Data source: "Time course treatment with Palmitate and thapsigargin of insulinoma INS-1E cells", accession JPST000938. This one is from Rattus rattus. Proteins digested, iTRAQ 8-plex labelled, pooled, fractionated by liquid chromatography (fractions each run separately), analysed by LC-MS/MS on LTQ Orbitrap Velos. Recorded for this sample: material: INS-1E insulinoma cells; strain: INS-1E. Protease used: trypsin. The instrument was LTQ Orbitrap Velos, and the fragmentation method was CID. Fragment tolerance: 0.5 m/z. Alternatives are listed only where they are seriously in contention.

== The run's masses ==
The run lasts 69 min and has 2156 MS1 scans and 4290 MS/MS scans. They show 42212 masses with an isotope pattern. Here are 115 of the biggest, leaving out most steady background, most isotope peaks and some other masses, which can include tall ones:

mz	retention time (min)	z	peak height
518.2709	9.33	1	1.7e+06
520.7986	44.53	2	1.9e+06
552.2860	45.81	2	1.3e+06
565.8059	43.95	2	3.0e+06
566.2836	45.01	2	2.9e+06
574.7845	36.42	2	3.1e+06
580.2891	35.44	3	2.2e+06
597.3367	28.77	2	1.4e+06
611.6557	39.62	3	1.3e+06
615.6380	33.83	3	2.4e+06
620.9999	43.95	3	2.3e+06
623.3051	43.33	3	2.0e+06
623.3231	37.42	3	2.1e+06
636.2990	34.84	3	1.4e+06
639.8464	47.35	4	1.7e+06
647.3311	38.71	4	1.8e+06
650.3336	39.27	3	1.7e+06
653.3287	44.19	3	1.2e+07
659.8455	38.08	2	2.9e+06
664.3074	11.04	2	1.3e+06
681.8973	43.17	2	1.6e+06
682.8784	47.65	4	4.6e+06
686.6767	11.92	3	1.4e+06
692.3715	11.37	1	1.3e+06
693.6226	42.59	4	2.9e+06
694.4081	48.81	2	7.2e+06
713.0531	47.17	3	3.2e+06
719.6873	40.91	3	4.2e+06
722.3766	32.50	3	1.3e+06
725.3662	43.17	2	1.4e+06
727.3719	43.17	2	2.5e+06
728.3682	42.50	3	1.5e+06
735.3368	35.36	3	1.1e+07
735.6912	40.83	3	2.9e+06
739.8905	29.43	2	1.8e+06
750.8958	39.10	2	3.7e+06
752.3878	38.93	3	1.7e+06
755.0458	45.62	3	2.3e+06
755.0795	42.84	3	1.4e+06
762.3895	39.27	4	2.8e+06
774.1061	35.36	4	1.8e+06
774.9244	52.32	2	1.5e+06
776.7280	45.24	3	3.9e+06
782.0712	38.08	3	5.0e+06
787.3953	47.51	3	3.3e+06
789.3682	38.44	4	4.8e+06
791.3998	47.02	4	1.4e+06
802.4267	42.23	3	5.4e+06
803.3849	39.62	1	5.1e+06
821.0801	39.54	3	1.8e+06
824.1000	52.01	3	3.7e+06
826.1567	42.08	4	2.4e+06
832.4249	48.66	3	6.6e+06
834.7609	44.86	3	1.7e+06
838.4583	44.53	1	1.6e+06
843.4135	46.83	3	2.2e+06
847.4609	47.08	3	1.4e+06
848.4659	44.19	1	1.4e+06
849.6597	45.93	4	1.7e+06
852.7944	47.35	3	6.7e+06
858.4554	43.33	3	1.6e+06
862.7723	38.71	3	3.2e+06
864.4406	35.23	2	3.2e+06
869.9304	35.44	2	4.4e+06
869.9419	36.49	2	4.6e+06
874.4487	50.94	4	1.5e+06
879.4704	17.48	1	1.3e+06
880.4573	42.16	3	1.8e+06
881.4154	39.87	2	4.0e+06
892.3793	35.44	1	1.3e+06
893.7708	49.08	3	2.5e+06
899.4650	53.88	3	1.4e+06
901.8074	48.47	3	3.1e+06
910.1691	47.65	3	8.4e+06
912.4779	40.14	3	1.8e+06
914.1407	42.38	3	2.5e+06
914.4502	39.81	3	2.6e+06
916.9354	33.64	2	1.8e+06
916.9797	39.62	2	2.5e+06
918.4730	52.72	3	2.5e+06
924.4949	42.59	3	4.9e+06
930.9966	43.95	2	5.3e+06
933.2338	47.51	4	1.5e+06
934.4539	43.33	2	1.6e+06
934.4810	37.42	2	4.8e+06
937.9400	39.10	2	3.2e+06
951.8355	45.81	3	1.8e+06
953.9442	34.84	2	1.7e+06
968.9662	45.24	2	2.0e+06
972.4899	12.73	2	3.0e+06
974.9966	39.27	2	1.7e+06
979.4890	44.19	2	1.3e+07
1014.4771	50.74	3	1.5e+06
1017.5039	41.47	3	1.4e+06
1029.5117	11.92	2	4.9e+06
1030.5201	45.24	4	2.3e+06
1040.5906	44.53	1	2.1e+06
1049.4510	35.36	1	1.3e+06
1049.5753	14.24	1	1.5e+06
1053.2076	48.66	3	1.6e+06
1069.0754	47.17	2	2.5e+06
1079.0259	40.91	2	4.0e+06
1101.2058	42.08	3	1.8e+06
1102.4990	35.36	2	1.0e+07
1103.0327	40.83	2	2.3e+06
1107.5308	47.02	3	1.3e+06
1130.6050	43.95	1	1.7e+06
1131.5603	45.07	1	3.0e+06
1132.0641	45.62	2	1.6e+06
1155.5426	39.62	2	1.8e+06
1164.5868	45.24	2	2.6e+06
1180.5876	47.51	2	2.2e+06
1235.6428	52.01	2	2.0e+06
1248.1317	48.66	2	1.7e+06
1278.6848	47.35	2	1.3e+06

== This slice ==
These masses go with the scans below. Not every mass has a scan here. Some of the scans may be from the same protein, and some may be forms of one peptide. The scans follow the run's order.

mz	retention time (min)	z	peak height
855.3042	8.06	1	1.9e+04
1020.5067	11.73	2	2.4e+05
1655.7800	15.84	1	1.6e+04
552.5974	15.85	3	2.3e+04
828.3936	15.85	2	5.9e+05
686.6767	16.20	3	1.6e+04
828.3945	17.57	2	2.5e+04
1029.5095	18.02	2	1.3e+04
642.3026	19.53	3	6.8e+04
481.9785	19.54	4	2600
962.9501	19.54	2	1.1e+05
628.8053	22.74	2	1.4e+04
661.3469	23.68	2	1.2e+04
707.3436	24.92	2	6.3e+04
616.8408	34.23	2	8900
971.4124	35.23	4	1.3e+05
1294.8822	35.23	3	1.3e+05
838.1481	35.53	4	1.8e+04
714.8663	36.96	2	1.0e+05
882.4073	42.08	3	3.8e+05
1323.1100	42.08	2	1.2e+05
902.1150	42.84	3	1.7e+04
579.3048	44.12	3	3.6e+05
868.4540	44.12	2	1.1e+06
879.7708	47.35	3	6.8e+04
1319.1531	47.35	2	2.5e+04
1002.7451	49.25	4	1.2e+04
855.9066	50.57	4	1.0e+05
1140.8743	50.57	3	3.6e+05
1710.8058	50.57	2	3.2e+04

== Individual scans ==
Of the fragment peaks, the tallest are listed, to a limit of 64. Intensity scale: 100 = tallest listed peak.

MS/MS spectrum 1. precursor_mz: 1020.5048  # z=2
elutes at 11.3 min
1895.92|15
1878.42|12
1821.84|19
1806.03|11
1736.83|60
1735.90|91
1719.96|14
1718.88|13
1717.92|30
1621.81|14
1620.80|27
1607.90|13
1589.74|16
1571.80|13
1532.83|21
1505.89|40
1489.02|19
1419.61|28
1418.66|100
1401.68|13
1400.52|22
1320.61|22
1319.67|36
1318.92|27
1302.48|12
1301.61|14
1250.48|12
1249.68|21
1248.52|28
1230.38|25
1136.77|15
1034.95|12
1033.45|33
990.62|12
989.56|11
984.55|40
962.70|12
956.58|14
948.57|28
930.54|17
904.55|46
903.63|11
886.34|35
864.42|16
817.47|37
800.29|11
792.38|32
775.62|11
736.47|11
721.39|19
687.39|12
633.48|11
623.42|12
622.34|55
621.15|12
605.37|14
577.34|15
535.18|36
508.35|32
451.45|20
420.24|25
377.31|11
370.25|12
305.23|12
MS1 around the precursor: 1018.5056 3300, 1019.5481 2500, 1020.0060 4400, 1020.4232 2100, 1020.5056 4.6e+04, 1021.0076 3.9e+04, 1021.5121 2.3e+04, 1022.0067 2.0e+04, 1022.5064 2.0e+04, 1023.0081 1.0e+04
Potential peptides:
1) (+304.21)-DDD(-18.01)GQSESQAVNGK(+304.21): leaning
2) (+304.21)-DD(-18.01)DGQSESQAVNGK(+304.21): doubtful
The peaks do not settle the modification site.
Marked peaks (top candidate): 420.24: b1 | 451.45: y1 | 508.35: y2 | 535.18: b2 | 605.37: y3-NH3 | 622.34: y3 | 623.42: y3 isotope | 721.39: y4 | 775.62: y5-NH3 | 792.38: y5 | 800.29: b5-NH3 | 817.47: b5 | 886.34: b6-H2O | 903.63: y6-NH3 | 904.55: b6 | 989.56: y7-H2O | 990.62: y7-NH3 | 1033.45: b7 | 1136.77: y8 | 1248.52: b9 | 1249.68: b9 isotope | 1301.61: b10-H2O | 1302.48: b10-H2O isotope | 1319.67: b10 | 1320.61: b10 isotope | 1400.52: b11-H2O | 1418.66: b11 | 1419.61: b11 isotope | 1505.89: y12 | 1532.83: b12 | 1571.80: b13-H2O | 1589.74: b13 | 1620.80: y13 | 1621.81: y13 isotope

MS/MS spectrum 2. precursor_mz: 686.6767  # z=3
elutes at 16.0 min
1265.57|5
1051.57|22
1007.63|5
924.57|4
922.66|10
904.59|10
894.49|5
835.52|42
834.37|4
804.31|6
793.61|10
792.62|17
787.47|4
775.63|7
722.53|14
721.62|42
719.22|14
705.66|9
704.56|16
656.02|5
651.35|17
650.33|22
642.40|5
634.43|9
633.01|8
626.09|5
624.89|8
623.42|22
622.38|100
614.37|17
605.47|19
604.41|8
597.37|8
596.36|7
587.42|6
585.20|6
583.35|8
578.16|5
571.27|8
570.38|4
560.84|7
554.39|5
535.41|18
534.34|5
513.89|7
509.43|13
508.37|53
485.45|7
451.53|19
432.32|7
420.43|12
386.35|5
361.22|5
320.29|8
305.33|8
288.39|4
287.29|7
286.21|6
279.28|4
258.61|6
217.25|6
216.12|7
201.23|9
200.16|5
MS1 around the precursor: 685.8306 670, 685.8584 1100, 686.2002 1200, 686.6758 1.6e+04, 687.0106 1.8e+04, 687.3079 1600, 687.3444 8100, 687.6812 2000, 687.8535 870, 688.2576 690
Potential peptides:
1) (+304.21)-DDDGQSESQAVNGK(+304.21): confident
Marked peaks: 420.43: b1 | 451.53: y1 | 508.37: y2 | 509.43: y2 isotope | 535.41: b2 | 604.41: y3-H2O | 605.47: y3-NH3 | 622.38: y3 or a3 | 624.89: b9-H2O 2+ | 650.33: b3 | 704.56: y4-NH3 | 705.66: y4-NH3 isotope | 719.22: b11 2+ | 721.62: y4 | 722.53: y4 isotope | 775.63: y5-NH3 | 792.62: y5 | 793.61: y5 isotope | 835.52: b5 | 904.59: b6-H2O | 922.66: b6 | 1007.63: y7 | 1051.57: b7

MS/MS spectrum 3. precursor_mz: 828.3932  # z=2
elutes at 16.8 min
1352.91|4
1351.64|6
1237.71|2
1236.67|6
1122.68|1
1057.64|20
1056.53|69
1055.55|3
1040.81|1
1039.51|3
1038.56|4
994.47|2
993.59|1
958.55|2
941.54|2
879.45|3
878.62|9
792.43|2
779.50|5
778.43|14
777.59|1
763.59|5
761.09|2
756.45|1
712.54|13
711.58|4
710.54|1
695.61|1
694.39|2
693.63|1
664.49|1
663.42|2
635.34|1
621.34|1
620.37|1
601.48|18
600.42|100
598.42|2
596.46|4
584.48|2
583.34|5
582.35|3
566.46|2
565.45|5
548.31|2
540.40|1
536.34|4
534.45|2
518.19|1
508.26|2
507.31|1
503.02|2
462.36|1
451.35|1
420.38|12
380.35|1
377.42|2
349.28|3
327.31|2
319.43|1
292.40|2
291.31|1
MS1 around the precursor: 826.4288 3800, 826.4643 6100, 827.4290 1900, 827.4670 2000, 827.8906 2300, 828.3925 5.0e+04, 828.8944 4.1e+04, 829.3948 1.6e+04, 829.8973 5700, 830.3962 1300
Potential peptides:
1) (+304.21)-DNEDYDPQTVR: confident
Marked peaks: 349.28: y6-H2O 2+ | 420.38: b1 | 534.45: b2 | 582.35: y5-H2O | 583.34: y5-NH3 | 584.48: y5-NH3 isotope | 600.42: y5 | 601.48: y5 isotope | 778.43: b4 | 779.50: b4 isotope | 878.62: y7 | 879.45: y7 isotope | 941.54: b5 | 1038.56: b6-H2O | 1056.53: b6 | 1057.64: b6 isotope | 1236.67: y10 | 1237.71: y10 isotope

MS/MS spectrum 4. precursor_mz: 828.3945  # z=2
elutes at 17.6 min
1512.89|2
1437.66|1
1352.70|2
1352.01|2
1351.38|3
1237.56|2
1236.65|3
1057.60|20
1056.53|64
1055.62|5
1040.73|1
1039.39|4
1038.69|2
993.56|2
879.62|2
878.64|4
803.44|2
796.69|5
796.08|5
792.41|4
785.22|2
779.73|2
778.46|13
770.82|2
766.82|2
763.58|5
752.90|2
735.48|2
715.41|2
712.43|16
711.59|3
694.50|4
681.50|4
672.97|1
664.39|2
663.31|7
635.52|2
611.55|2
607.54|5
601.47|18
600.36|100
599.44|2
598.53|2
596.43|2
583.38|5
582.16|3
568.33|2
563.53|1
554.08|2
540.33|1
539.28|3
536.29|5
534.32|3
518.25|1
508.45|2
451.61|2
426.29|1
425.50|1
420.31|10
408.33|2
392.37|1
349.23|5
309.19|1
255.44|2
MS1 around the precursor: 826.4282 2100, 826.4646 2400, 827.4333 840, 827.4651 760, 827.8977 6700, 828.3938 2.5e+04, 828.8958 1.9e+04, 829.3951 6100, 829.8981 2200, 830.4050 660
The same precursor as scan 3. Recurring here: that scan's b1, b2, b4, b6, y5, y7 and y10.
Potential peptides:
1) (+304.21)-DNEDYDPQTVR: confident
Marked peaks: 349.23: y6-H2O 2+ | 420.31: b1 | 534.32: b2 | 583.38: y5-NH3 | 600.36: y5 | 601.47: y5 isotope | 663.31: b3 | 664.39: b3 isotope | 715.41: y6 | 778.46: b4 | 878.64: y7 | 879.62: y7 isotope | 1056.53: b6 | 1057.60: b6 isotope | 1236.65: y10 | 1237.56: y10 isotope

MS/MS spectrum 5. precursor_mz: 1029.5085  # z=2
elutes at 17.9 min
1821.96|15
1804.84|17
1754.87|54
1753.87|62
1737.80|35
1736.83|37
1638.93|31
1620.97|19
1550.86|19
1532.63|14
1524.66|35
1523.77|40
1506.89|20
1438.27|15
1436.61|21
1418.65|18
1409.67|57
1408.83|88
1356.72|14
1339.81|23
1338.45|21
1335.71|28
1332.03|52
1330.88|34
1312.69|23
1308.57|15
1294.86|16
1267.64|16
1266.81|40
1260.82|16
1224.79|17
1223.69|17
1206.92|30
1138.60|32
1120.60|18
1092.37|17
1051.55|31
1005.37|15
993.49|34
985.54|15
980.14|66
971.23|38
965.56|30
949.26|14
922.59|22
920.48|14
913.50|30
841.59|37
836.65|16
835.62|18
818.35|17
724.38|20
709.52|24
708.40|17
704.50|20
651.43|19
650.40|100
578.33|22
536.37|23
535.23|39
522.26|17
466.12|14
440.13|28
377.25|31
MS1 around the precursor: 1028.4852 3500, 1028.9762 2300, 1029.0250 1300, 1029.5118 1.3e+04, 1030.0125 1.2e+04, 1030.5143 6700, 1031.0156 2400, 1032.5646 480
Same neutral mass as scan 2, in a different charge state, but 2 min later. Shared peaks include that scan's b2, b3, b5, b6 and b7.
Potential peptides:
1) (+304.21)-DDDGQSESQAVNGK(+304.21): confident
Marked peaks: 535.23: b2 | 650.40: b3 | 651.43: b3 isotope | 704.50: y4-NH3 | 818.35: b5-NH3 | 835.62: b5 | 922.59: b6 | 1051.55: b7 | 1120.60: b8-H2O | 1138.60: b8 | 1223.69: y9 | 1408.83: y11 | 1409.67: y11 isotope | 1418.65: b11-H2O | 1436.61: b11 | 1506.89: y12-NH3 | 1523.77: y12 | 1524.66: y12 isotope | 1550.86: b12 | 1638.93: y13

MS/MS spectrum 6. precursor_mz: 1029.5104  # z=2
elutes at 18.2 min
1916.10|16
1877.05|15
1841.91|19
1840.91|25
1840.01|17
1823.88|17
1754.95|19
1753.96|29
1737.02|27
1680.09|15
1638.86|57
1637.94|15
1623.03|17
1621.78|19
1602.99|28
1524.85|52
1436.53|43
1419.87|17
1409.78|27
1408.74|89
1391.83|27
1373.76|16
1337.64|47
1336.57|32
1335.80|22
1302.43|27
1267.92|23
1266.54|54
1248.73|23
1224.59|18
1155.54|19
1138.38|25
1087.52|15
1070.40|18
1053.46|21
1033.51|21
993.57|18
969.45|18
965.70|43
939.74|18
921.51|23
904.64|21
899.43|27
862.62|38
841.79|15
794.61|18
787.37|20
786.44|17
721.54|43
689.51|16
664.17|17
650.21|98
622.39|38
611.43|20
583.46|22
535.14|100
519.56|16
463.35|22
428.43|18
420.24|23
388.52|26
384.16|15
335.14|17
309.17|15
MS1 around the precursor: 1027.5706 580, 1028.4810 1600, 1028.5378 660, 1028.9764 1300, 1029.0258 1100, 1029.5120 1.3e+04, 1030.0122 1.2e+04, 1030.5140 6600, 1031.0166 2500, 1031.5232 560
Same neutral mass as scan 2, in a different charge state, but 2 min later. Shared peaks include that scan's b1, b2, b3 and y4.
Potential peptides:
1) (+304.21)-DDDGQSESQAVNGK(+304.21): confident
Marked peaks: 420.24: b1 | 535.14: b2 | 622.39: y3 or a3 | 650.21: b3 | 689.51: b4-H2O | 721.54: y4 | 1033.51: b7-H2O | 1138.38: b8 | 1266.54: b9 | 1337.64: b10 | 1408.74: y11 | 1409.78: y11 isotope | 1436.53: b11 | 1621.78: y13-NH3 | 1638.86: y13

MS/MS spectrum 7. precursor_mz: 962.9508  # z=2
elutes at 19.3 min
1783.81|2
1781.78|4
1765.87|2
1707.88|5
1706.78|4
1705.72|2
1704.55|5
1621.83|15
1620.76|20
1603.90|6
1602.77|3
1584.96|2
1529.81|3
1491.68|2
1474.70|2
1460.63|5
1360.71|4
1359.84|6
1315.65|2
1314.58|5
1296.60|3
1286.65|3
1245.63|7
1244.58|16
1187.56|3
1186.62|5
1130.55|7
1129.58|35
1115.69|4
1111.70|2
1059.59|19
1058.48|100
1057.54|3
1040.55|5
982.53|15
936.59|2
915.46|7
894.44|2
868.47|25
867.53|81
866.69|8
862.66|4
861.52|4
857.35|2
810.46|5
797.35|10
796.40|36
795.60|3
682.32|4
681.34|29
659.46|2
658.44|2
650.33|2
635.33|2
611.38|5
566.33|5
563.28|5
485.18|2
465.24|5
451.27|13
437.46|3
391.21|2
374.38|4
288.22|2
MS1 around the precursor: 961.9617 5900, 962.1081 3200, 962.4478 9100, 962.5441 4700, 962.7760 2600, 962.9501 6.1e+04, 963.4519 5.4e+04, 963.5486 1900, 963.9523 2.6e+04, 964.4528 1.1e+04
Potential peptides:
1) (+304.21)-C(+57.02)TDDFN(+0.98)GAQC(+57.02)K(+304.21): confident
Marked peaks: 451.27: y1 | 465.24: b1 | 566.33: b2 | 611.38: y2 | 681.34: b3 | 682.32: b3 isotope | 796.40: b4 | 797.35: b4 isotope | 810.46: y4 | 867.53: y5 | 868.47: y5 isotope | 915.46: a5 | 982.53: y6 | 1040.55: b6-H2O | 1058.48: b6 | 1059.59: b6 isotope | 1129.58: y7 | 1130.55: y7 isotope | 1186.62: b8 | 1187.56: b8 isotope | 1244.58: y8 | 1245.63: y8 isotope | 1286.65: a9 | 1296.60: b9-H2O | 1314.58: b9 | 1315.65: b9 isotope | 1460.63: y10 | 1474.70: b10

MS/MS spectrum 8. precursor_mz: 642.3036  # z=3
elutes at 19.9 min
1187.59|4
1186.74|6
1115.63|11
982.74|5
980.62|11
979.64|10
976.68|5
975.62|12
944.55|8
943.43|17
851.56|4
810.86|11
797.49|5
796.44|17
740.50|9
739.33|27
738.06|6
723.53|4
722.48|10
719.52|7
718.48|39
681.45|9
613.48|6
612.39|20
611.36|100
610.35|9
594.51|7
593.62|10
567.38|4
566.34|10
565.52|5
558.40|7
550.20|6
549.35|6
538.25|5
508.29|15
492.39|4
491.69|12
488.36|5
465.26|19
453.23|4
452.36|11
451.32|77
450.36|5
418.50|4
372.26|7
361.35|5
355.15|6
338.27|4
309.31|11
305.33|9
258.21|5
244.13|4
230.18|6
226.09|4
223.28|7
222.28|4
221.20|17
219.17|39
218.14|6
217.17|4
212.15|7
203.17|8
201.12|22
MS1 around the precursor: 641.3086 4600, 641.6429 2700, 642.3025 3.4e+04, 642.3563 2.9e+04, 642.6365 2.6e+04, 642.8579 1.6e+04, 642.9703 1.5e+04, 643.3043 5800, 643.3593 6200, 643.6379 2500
Same neutral mass as scan 7, at another charge. Recurring here: scan 7's b1, b2, b3, b4, y1 and y2.
Potential peptides:
1) (+304.21)-C(+57.02)TDDFN(+0.98)GAQC(+57.02)K(+304.21): fairly confident
Marked peaks: 451.32: y1 | 452.36: y1 isotope | 465.26: b1 | 491.69: y6 2+ | 538.25: a2 | 558.40: b7 2+ | 565.52: y7 2+ | 566.34: b2 | 567.38: b2 isotope | 593.62: b8 2+ | 611.36: y2 | 612.39: y2 isotope | 681.45: b3 | 738.06: b10 2+ | 739.33: y3 | 740.50: y3 isotope | 796.44: b4 | 797.49: b4 isotope | 943.43: b5 | 944.55: b5 isotope | 1115.63: b7

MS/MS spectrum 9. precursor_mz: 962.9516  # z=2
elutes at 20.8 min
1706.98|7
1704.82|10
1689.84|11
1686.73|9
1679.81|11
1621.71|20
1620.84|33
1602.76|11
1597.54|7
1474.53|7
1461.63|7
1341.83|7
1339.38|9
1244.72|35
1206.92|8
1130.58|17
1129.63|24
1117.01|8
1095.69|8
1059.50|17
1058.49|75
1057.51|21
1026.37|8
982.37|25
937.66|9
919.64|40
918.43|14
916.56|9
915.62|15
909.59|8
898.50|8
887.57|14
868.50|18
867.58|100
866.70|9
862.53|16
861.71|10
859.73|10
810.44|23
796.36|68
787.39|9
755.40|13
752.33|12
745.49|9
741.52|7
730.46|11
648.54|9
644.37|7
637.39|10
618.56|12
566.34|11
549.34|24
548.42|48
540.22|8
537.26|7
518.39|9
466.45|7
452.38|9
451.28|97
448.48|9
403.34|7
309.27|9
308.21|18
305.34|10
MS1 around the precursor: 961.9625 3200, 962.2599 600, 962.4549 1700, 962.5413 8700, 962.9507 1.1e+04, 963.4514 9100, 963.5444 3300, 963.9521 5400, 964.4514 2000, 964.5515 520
Same neutral mass as scan 8, at another charge. Recurring here: that scan's b2, b4 and y1.
Potential peptides:
1) (+304.21)-C(+57.02)TDDFN(+0.98)GAQC(+57.02)K(+304.21): confident
Marked peaks: 451.28: y1 | 452.38: y1 isotope | 548.42: b2-H2O | 566.34: b2 | 796.36: b4 | 810.44: y4 | 867.58: y5 | 868.50: y5 isotope | 982.37: y6 | 1058.49: b6 | 1059.50: b6 isotope | 1129.63: y7 | 1130.58: y7 isotope | 1244.72: y8 | 1341.83: y9-H2O | 1474.53: b10

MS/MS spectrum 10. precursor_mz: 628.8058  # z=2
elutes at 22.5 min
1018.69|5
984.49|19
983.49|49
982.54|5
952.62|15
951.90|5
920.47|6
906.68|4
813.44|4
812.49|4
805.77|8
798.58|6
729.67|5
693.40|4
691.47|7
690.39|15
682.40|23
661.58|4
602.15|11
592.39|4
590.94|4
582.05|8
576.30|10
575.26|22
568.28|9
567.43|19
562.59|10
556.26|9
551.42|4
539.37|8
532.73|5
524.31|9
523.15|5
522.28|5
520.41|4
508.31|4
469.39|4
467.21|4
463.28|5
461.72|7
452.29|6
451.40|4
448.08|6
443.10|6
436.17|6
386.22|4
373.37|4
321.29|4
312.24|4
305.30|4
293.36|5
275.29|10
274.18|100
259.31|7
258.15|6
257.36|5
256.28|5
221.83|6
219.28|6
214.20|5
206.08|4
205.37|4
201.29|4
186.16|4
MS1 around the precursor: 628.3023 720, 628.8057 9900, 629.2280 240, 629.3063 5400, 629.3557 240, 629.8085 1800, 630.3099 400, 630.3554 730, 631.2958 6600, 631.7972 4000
Potential peptides:
1) (+304.21)-FDDEGDVR: fairly confident
Marked peaks: 256.28: y2-H2O | 274.18: y2 | 452.29: b1 | 539.37: a2 | 567.43: b2 | 568.28: b2 isotope | 575.26: y5 | 576.30: y5 isotope | 682.40: b3 | 690.39: y6 | 691.47: y6 isotope | 983.49: b6 | 984.49: b6 isotope

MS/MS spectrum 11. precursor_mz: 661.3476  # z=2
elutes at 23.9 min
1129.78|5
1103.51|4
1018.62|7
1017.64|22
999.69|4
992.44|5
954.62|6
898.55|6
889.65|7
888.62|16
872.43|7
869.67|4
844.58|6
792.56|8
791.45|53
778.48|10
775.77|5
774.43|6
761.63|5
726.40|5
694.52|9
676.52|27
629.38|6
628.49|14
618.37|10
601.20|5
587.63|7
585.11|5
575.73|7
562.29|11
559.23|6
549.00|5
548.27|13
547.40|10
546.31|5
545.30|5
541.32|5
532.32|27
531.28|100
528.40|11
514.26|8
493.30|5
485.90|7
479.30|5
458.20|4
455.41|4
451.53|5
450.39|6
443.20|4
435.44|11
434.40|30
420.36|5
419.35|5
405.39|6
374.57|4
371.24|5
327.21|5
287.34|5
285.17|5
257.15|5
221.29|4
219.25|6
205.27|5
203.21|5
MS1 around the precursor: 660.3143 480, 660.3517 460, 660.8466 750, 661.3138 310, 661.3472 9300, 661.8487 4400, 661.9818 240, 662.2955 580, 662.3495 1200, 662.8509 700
Potential peptides:
1) (+304.21)-ELEDGGLER: fairly confident
Marked peaks: 434.40: b1 | 435.44: b1 isotope | 514.26: y5-NH3 | 531.28: y5 | 532.32: y5 isotope | 547.40: b2 | 628.49: y6-H2O | 676.52: b3 | 791.45: b4 | 792.56: b4 isotope | 888.62: y8 | 889.65: y8 isotope | 1129.78: b8-H2O

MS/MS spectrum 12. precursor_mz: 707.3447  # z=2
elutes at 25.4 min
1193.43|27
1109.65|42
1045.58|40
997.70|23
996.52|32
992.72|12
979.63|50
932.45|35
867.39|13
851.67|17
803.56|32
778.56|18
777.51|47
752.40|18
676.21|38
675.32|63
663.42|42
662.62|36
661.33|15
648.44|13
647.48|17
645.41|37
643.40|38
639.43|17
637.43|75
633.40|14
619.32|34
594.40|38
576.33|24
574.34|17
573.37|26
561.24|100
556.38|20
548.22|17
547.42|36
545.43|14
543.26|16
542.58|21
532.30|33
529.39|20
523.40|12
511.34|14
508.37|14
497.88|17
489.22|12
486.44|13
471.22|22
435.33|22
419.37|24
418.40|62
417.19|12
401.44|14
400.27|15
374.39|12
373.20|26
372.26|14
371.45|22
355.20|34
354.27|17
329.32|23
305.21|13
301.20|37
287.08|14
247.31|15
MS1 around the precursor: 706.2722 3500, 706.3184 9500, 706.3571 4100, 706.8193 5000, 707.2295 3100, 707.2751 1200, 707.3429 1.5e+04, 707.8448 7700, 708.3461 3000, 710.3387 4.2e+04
Potential peptides:
1) (+304.21)-IEDDSDM(+15.99)IR: confident
Marked peaks: 418.40: b1 | 419.37: b1 isotope | 435.33: y3 | 529.39: b2-H2O | 547.42: b2 | 637.43: y5 | 662.62: b3 | 752.40: y6 | 777.51: b4 | 778.56: b4 isotope | 867.39: y7 | 979.63: b6 | 996.52: y8 | 997.70: y8 isotope

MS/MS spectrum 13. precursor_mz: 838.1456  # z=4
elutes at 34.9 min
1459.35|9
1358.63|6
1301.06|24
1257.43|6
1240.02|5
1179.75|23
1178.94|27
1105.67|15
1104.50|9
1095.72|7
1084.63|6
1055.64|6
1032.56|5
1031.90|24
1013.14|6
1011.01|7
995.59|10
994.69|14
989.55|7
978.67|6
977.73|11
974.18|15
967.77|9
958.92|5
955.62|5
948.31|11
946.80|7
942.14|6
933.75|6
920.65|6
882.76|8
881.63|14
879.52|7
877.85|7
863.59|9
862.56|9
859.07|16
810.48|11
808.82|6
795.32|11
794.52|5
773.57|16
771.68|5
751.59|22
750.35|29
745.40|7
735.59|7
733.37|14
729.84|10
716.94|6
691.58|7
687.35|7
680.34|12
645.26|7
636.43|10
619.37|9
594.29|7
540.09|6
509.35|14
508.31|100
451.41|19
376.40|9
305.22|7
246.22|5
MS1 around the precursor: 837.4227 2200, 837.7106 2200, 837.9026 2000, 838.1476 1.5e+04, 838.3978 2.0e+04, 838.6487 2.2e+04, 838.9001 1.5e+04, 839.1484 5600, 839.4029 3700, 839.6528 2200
Potential peptides:
1) (+304.21)-VAPYRPDQQVEEDDDFM(+15.99)DENQGK(+304.21): confident
Marked peaks: 376.40: a1 | 451.41: y1 | 508.31: y2 | 509.35: y2 isotope | 619.37: y3-NH3 | 636.43: y3 | 680.34: b9 2+ | 729.84: b10 2+ | 733.37: y4-NH3 | 735.59: b4 | 750.35: y4 | 794.52: b11 2+ | 859.07: b12 2+ | 862.56: y5-NH3 | 863.59: a5 | 879.52: y5 | 974.18: b14 2+ | 994.69: y6 | 995.59: y6 isotope | 1031.90: b15 2+ | 1178.94: b17 2+ | 1301.06: b19 2+

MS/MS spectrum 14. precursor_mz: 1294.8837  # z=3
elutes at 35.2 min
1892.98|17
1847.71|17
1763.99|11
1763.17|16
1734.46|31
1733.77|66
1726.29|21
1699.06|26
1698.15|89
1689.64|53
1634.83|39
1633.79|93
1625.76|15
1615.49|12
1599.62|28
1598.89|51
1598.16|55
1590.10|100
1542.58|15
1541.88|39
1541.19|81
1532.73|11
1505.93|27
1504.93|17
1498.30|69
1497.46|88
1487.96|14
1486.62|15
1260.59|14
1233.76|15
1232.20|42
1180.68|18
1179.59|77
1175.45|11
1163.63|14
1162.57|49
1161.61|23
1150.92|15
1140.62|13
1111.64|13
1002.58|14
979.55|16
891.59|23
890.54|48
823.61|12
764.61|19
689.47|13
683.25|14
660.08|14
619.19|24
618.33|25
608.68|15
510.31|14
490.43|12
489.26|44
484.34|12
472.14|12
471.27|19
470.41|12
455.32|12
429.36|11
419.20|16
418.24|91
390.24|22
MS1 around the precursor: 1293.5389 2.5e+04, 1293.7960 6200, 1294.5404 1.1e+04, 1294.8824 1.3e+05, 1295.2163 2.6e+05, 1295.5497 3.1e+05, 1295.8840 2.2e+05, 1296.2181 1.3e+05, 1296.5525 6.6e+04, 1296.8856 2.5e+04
Potential peptides:
1) (+42.01)-M(+15.99)EVAEANSPTEEEEEEEEEEGEEPISEPRPHTR: fairly confident
Marked peaks: 390.24: a3 | 418.24: b3 | 419.20: b3 isotope | 471.27: b4-H2O | 489.26: b4 | 490.43: b4 isotope | 510.31: y4 | 618.33: b5 | 660.08: y11 2+ | 689.47: b6 | 890.54: b8 | 891.59: b8 isotope | 979.55: y8 | 1232.20: y32 3+ | 1497.46: y25 2+ | 1504.93: y13 | 1598.16: y27 2+ | 1633.79: y14 | 1634.83: y14 isotope | 1698.15: y29 2+ | 1733.77: b15 | 1847.71: y32 2+

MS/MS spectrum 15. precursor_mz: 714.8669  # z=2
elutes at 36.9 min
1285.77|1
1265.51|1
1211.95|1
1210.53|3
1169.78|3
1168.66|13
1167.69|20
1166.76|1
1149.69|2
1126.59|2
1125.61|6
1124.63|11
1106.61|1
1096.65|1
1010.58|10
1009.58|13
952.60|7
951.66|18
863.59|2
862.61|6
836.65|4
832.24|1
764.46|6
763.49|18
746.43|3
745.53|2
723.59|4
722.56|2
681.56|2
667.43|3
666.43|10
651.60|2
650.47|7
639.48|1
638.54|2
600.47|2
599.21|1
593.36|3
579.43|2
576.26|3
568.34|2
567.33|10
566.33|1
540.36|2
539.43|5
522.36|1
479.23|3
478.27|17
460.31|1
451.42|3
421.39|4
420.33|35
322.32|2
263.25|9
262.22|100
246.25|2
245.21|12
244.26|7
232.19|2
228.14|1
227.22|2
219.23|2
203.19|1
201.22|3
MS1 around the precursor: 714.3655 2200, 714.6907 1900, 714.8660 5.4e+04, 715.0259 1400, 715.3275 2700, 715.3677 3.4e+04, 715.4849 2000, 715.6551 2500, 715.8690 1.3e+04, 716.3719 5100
Potential peptides:
1) (+304.21)-DFVGLDTDSR: confident
Marked peaks: 244.26: y2-H2O | 245.21: y2-NH3 | 262.22: y2 | 420.33: b1 | 421.39: b1 isotope | 478.27: y4 | 479.23: y4 isotope | 539.43: a2 | 567.33: b2 | 568.34: b2 isotope | 576.26: y5-NH3 | 593.36: y5 | 638.54: a3 | 666.43: b3 | 667.43: b3 isotope | 723.59: b4 | 745.53: y7-H2O | 746.43: y7-NH3 | 763.49: y7 | 764.46: y7 isotope | 836.65: b5 | 862.61: y8 | 863.59: y8 isotope | 951.66: b6 | 952.60: b6 isotope | 1009.58: y9 | 1010.58: y9 isotope | 1149.69: b8-H2O | 1167.69: b8 | 1168.66: b8 isotope

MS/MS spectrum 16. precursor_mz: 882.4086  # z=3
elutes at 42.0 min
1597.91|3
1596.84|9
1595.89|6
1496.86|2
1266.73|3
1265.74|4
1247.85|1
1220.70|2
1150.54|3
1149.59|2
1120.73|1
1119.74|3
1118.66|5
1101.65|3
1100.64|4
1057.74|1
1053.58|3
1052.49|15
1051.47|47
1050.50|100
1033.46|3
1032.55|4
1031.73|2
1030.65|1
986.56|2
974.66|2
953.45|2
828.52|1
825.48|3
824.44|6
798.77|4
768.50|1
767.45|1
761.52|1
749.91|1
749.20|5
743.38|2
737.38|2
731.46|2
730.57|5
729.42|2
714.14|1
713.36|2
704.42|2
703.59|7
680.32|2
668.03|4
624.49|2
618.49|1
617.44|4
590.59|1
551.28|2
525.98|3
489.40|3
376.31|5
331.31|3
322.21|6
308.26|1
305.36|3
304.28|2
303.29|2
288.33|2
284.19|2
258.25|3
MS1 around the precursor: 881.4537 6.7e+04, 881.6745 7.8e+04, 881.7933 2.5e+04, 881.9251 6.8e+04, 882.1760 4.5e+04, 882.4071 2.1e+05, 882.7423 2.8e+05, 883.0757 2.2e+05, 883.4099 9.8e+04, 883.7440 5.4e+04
Potential peptides:
1) (+304.21)-ALQLEDGSFC(+57.02)AVPEGSENDM(+15.99)R: confident
Marked peaks: 304.28: y2-H2O | 322.21: y2 | 376.31: b1 | 489.40: b2 | 525.98: y9 2+ | 551.28: y4 | 617.44: b3 | 618.49: b3 isotope | 680.32: y5 | 730.57: b4 | 731.46: b4 isotope | 824.44: y7 | 825.48: y7 isotope | 953.45: y8 | 1032.55: y9-H2O | 1050.50: y9 | 1051.47: y9 isotope | 1100.64: b8-H2O | 1118.66: b8 | 1119.74: b8 isotope | 1149.59: y10 | 1265.74: b9 | 1266.73: b9 isotope | 1496.86: b11 | 1595.89: b12 | 1596.84: y14-H2O | 1597.91: y14-H2O isotope

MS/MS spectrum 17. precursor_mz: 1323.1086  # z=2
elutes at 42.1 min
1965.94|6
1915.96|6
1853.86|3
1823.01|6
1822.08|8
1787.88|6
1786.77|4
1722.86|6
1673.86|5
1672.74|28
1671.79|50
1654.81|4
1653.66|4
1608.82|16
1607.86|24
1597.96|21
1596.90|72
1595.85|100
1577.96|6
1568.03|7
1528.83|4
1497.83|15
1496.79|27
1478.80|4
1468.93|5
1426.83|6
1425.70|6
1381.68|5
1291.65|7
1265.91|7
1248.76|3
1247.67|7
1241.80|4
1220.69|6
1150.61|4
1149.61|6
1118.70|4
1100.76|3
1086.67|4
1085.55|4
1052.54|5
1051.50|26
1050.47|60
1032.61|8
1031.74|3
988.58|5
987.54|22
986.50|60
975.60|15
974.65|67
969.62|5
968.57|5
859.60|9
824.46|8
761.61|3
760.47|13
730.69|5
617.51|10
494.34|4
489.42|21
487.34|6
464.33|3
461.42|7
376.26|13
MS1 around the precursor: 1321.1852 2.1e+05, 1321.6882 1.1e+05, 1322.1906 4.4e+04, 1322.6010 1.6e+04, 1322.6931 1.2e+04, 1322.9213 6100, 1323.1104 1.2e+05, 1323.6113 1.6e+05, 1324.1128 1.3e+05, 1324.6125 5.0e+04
The same neutral mass as scan 16, at another charge and at about the same time. Recurring here: scan 16's b3, b4, b8, b11, b12, y7, y9 and y10.
Potential peptides:
1) (+304.21)-ALQLEDGSFC(+57.02)AVPEGSENDM(+15.99)R: confident
Marked peaks: 376.26: b1 | 461.42: a2 | 489.42: b2 | 617.51: b3 | 730.69: b4 | 824.46: y7 | 859.60: b5 | 974.65: b6 | 975.60: b6 isotope | 1031.74: b7 | 1032.61: y9-H2O | 1050.47: y9 | 1051.50: y9 isotope | 1100.76: b8-H2O | 1118.70: b8 | 1149.61: y10 | 1150.61: y10 isotope | 1220.69: y11 | 1247.67: b9-H2O | 1425.70: b10 | 1426.83: b10 isotope | 1478.80: b11-H2O | 1496.79: b11 | 1497.83: b11 isotope | 1577.96: b12-H2O | 1595.85: b12 | 1596.90: b12 isotope | 1653.66: y15-H2O | 1671.79: y15 | 1672.74: y15 isotope | 1786.77: y16 | 1787.88: y16 isotope | 1822.08: b14 | 1823.01: b14 isotope | 1915.96: y17 | 1965.94: b16

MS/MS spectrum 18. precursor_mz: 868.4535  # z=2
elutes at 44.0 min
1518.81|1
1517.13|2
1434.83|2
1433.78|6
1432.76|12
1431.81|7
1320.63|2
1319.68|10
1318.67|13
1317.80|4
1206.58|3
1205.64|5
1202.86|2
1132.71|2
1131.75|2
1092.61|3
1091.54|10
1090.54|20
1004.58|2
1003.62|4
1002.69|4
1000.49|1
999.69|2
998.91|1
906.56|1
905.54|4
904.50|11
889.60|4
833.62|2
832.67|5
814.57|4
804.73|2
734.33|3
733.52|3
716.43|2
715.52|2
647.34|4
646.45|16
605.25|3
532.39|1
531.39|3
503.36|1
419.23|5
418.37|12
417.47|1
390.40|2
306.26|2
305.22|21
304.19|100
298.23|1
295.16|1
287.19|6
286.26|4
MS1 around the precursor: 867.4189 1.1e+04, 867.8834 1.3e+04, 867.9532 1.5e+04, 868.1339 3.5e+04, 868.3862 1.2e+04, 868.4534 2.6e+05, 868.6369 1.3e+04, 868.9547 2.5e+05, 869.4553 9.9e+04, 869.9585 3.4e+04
Potential peptides:
1) (+304.21)-ILDSVGIEADDER: confident
Marked peaks: 286.26: y2-H2O | 287.19: y2-NH3 | 304.19: y2 | 390.40: a1 | 418.37: b1 | 419.23: y3 | 531.39: b2 | 532.39: b2 isotope | 605.25: y5 | 646.45: b3 | 647.34: b3 isotope | 715.52: b4-H2O | 733.52: b4 | 734.33: y6 | 814.57: b5-H2O | 832.67: b5 | 833.62: b5 isotope | 889.60: b6 | 904.50: y8 | 905.54: y8 isotope | 1002.69: b7 | 1003.62: y9 | 1004.58: y9 isotope | 1090.54: y10 | 1091.54: y10 isotope | 1131.75: b8 | 1132.71: b8 isotope | 1202.86: b9 | 1205.64: y11 | 1206.58: y11 isotope | 1317.80: b10 | 1318.67: y12 | 1319.68: y12 isotope | 1432.76: b11 | 1433.78: b11 isotope

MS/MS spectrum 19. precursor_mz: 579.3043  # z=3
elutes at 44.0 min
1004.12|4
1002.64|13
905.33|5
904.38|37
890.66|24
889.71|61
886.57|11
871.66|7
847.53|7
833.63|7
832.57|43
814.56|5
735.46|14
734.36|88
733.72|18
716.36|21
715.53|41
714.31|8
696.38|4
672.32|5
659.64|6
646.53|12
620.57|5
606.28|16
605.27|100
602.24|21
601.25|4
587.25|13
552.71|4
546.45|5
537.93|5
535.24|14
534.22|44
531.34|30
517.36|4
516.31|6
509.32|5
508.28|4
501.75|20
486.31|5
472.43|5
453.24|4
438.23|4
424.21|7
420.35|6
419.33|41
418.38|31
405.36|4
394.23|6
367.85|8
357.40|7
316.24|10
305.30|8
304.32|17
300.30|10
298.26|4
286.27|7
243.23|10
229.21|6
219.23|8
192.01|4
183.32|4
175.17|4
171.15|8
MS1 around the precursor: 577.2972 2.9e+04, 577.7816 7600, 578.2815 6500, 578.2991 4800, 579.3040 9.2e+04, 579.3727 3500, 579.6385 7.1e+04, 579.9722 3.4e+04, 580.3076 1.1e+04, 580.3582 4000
The same neutral mass as scan 18, at another charge and at about the same time. Shared peaks include scan 18's b5, b6, b7, y2, y3, y5, y6 and y8.
Potential peptides:
1) (+304.21)-ILDSVGIEADDER: confident
Marked peaks: 175.17: y1 | 286.27: y2-H2O | 304.32: y2 | 367.85: y6 2+ | 418.38: b1 | 419.33: y3 | 420.35: y3 isotope | 424.21: y7 2+ | 501.75: b7 2+ | 516.31: y4-H2O | 531.34: b2 | 534.22: y4 | 535.24: y4 isotope | 587.25: y5-H2O | 602.24: b9 2+ | 605.27: y5 | 606.28: y5 isotope | 646.53: b3 | 715.53: b4-H2O | 716.36: b4-H2O isotope | 733.72: b4 | 734.36: y6 | 735.46: y6 isotope | 814.56: b5-H2O | 832.57: b5 | 833.63: b5 isotope | 847.53: y7 | 889.71: b6 | 890.66: b6 isotope | 904.38: y8 | 905.33: y8 isotope | 1002.64: b7

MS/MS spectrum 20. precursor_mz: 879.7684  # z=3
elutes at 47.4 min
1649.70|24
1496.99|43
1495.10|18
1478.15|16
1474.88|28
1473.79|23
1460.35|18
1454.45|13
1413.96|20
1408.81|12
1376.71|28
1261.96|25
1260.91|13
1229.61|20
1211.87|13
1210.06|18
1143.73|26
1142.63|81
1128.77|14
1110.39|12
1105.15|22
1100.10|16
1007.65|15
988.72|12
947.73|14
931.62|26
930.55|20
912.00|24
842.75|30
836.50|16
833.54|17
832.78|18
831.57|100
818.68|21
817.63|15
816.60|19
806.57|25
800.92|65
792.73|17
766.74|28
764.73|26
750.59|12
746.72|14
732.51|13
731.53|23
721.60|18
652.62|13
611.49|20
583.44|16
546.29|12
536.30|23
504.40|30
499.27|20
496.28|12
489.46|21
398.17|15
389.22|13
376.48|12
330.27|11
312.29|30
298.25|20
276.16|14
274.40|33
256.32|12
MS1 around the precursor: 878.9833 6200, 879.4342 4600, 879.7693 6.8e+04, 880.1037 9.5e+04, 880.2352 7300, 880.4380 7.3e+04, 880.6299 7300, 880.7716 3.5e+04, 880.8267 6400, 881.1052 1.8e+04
Potential peptides:
1) (+304.21)-ALIESGLGTDFSPDVGYN(+0.98)GYTR: confident
Marked peaks: 276.16: y2 | 376.48: b1 | 489.46: b2 | 496.28: y4 | 611.49: y5 | 731.53: b4 | 732.51: b4 isotope | 746.72: y13 2+ | 816.60: y15-H2O 2+ | 818.68: b5 | 831.57: y7 | 930.55: y8 | 988.72: b7 | 1100.10: b19 2+ | 1128.77: b9-H2O | 1142.63: y10 | 1143.73: y10 isotope | 1229.61: y11 | 1261.96: b10 | 1376.71: y12 | 1408.81: b11 | 1649.70: y15

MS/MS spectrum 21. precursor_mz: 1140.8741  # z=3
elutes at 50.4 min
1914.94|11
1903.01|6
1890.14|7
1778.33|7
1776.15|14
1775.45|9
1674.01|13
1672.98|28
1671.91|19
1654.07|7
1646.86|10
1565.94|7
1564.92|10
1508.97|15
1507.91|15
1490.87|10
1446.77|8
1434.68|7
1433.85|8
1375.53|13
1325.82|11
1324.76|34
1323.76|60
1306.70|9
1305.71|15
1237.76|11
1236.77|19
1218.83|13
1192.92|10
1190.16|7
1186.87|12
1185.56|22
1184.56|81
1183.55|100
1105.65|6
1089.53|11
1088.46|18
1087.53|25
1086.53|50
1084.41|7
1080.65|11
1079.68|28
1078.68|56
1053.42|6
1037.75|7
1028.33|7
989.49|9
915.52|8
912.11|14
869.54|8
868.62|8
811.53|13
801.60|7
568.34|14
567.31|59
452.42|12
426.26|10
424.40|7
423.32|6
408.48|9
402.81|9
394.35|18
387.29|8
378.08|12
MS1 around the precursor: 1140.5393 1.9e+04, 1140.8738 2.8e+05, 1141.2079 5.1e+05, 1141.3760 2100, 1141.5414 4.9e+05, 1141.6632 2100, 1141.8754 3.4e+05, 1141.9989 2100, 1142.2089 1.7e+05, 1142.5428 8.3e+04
Potential peptides:
1) (+304.21)-FDPFGPIGTSPSGPNPDHLPPPGYDDM(+15.99)YL: confident
Marked peaks: 424.40: a1 | 452.42: b1 | 567.31: b2 | 568.34: b2 isotope | 811.53: b4 | 868.62: b5 | 989.49: y8 | 1078.68: b7 | 1079.68: b7 isotope | 1086.53: y9 | 1087.53: y9 isotope | 1183.55: y10 | 1184.56: y10 isotope | 1218.83: b9-H2O | 1236.77: b9 | 1237.76: b9 isotope | 1305.71: y25 2+ or b10-H2O | 1323.76: b10 | 1324.76: b10 isotope | 1375.53: b24 2+ | 1433.85: y12 | 1434.68: y12 isotope | 1507.91: b12 | 1508.97: b12 isotope | 1564.92: b13 | 1565.94: b13 isotope

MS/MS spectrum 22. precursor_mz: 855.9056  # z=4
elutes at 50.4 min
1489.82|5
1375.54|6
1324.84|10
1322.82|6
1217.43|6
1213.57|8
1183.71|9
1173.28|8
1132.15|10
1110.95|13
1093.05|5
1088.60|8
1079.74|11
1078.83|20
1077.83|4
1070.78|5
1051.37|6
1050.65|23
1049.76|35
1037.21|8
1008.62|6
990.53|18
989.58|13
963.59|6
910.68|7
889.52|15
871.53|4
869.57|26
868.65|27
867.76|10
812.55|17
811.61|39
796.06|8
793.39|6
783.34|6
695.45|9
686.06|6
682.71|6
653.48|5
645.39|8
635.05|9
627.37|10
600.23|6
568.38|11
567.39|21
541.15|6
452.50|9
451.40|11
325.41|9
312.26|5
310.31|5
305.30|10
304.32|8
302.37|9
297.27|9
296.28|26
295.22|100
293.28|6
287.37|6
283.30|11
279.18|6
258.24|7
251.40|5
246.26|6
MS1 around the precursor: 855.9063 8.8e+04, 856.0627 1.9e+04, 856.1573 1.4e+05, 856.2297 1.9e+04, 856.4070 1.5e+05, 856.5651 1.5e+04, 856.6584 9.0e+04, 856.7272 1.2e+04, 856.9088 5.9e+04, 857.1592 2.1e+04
Same neutral mass as scan 21, in a different charge state and at about the same time. Shared peaks include scan 21's b2, b4, b5, b7, b24 2+, y8 and y10.
Potential peptides:
1) (+304.21)-FDPFGPIGTSPSGPNPDHLPPPGYDDM(+15.99)YL: fairly confident
Marked peaks: 295.22: y2 | 567.39: b2 | 568.38: b2 isotope | 811.61: b4 | 812.55: b4 isotope | 868.65: b5 | 871.53: y15-H2O 2+ | 989.58: y8 | 1049.76: y19 2+ | 1078.83: b7 | 1079.74: b7 isotope | 1093.05: y20 2+ | 1110.95: b19-H2O 2+ | 1183.71: y10 | 1375.54: b24 2+

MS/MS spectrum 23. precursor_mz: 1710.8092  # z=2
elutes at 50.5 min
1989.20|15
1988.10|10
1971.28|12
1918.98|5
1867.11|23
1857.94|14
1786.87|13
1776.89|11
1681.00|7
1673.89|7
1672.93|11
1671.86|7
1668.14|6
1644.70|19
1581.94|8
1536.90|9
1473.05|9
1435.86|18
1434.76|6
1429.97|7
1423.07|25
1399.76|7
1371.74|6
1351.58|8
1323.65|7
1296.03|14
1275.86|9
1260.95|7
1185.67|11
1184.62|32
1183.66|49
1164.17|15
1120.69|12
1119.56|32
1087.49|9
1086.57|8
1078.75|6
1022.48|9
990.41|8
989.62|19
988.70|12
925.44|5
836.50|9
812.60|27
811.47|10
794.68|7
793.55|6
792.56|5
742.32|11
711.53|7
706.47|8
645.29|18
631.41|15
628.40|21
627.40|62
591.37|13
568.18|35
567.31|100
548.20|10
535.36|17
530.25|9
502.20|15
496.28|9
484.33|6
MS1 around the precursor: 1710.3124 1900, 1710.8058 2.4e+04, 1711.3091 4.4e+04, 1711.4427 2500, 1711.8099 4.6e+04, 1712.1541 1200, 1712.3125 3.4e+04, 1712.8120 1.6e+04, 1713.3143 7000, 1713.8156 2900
The same neutral mass as scan 21, in a different charge state and at about the same time. Recurring here: scan 21's b2, b4, b7, b10, y8, y9 and y10.
Potential peptides:
1) (+304.21)-FDPFGPIGTSPSGPNPDHLPPPGYDDM(+15.99)YL: fairly confident
Marked peaks: 567.31: b2 | 568.18: b2 isotope | 793.55: b4-H2O | 811.47: b4 | 989.62: y8 | 1078.75: b7 | 1086.57: y9 | 1119.56: b19 2+ | 1183.66: y10 | 1184.62: y10 isotope | 1323.65: b10 | 1536.90: a13 | 1988.10: b17 | 1989.20: b17 isotope

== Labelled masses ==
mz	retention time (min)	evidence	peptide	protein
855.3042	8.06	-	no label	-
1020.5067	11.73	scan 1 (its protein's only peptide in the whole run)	(+304.21)-DDD(-18.01)GQSESQAVNGK(+304.21) (site uncertain)	Chga (rests on one peptide)
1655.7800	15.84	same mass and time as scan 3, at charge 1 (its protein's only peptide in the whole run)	(+304.21)-DNEDYDPQTVR	Usp9x (rests on one peptide)
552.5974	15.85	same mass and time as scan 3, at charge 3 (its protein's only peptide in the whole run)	(+304.21)-DNEDYDPQTVR	Usp9x (rests on one peptide)
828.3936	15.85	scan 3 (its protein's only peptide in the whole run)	(+304.21)-DNEDYDPQTVR	Usp9x (rests on one peptide)
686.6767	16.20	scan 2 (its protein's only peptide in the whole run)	(+304.21)-DDDGQSESQAVNGK(+304.21)	Chga (rests on one peptide)
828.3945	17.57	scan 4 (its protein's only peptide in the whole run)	(+304.21)-DNEDYDPQTVR	Usp9x (rests on one peptide)
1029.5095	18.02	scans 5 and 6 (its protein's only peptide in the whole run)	(+304.21)-DDDGQSESQAVNGK(+304.21)	Chga (rests on one peptide)
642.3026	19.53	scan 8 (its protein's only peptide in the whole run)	(+304.21)-C(+57.02)TDDFN(+0.98)GAQC(+57.02)K(+304.21)	Psmc3 (rests on one peptide)
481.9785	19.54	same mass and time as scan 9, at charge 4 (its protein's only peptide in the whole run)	(+304.21)-C(+57.02)TDDFN(+0.98)GAQC(+57.02)K(+304.21)	Psmc3 (rests on one peptide)
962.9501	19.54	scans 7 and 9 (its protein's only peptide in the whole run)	(+304.21)-C(+57.02)TDDFN(+0.98)GAQC(+57.02)K(+304.21)	Psmc3 (rests on one peptide)
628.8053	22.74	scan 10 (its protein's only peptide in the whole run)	(+304.21)-FDDEGDVR	Ppp4r2 (rests on one peptide)
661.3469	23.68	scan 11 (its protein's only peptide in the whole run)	(+304.21)-ELEDGGLER	Ephx1 (rests on one peptide)
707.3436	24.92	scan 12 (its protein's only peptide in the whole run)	(+304.21)-IEDDSDM(+15.99)IR	Stxbp3 (rests on one peptide)
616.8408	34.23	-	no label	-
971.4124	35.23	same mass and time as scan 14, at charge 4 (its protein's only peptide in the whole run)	(+42.01)-M(+15.99)EVAEANSPTEEEEEEEEEEGEEPISEPRPHTR	Babam1 (rests on one peptide)
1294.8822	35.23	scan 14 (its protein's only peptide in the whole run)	(+42.01)-M(+15.99)EVAEANSPTEEEEEEEEEEGEEPISEPRPHTR	Babam1 (rests on one peptide)
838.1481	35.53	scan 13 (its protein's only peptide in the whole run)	(+304.21)-VAPYRPDQQVEEDDDFM(+15.99)DENQGK(+304.21)	Supt6h (rests on one peptide)
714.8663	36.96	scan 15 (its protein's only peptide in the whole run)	(+304.21)-DFVGLDTDSR	Trappc9 (rests on one peptide)
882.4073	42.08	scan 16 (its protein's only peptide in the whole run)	(+304.21)-ALQLEDGSFC(+57.02)AVPEGSENDM(+15.99)R	Pggt1b (rests on one peptide)
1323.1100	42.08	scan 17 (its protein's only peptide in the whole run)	(+304.21)-ALQLEDGSFC(+57.02)AVPEGSENDM(+15.99)R	Pggt1b (rests on one peptide)
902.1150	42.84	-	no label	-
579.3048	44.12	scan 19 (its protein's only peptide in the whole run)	(+304.21)-ILDSVGIEADDER	Rplp2 (rests on one peptide)
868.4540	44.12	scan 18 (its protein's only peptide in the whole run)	(+304.21)-ILDSVGIEADDER	Rplp2 (rests on one peptide)
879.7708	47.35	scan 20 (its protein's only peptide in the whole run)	(+304.21)-ALIESGLGTDFSPDVGYN(+0.98)GYTR	Pitrm1 (rests on one peptide)
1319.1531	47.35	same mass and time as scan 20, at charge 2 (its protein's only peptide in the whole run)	(+304.21)-ALIESGLGTDFSPDVGYN(+0.98)GYTR	Pitrm1 (rests on one peptide)
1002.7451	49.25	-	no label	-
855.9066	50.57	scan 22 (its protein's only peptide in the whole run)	(+304.21)-FDPFGPIGTSPSGPNPDHLPPPGYDDM(+15.99)YL	Psmf1 (rests on one peptide)
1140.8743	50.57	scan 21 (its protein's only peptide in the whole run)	(+304.21)-FDPFGPIGTSPSGPNPDHLPPPGYDDM(+15.99)YL	Psmf1 (rests on one peptide)
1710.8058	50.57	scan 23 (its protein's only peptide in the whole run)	(+304.21)-FDPFGPIGTSPSGPNPDHLPPPGYDDM(+15.99)YL	Psmf1 (rests on one peptide)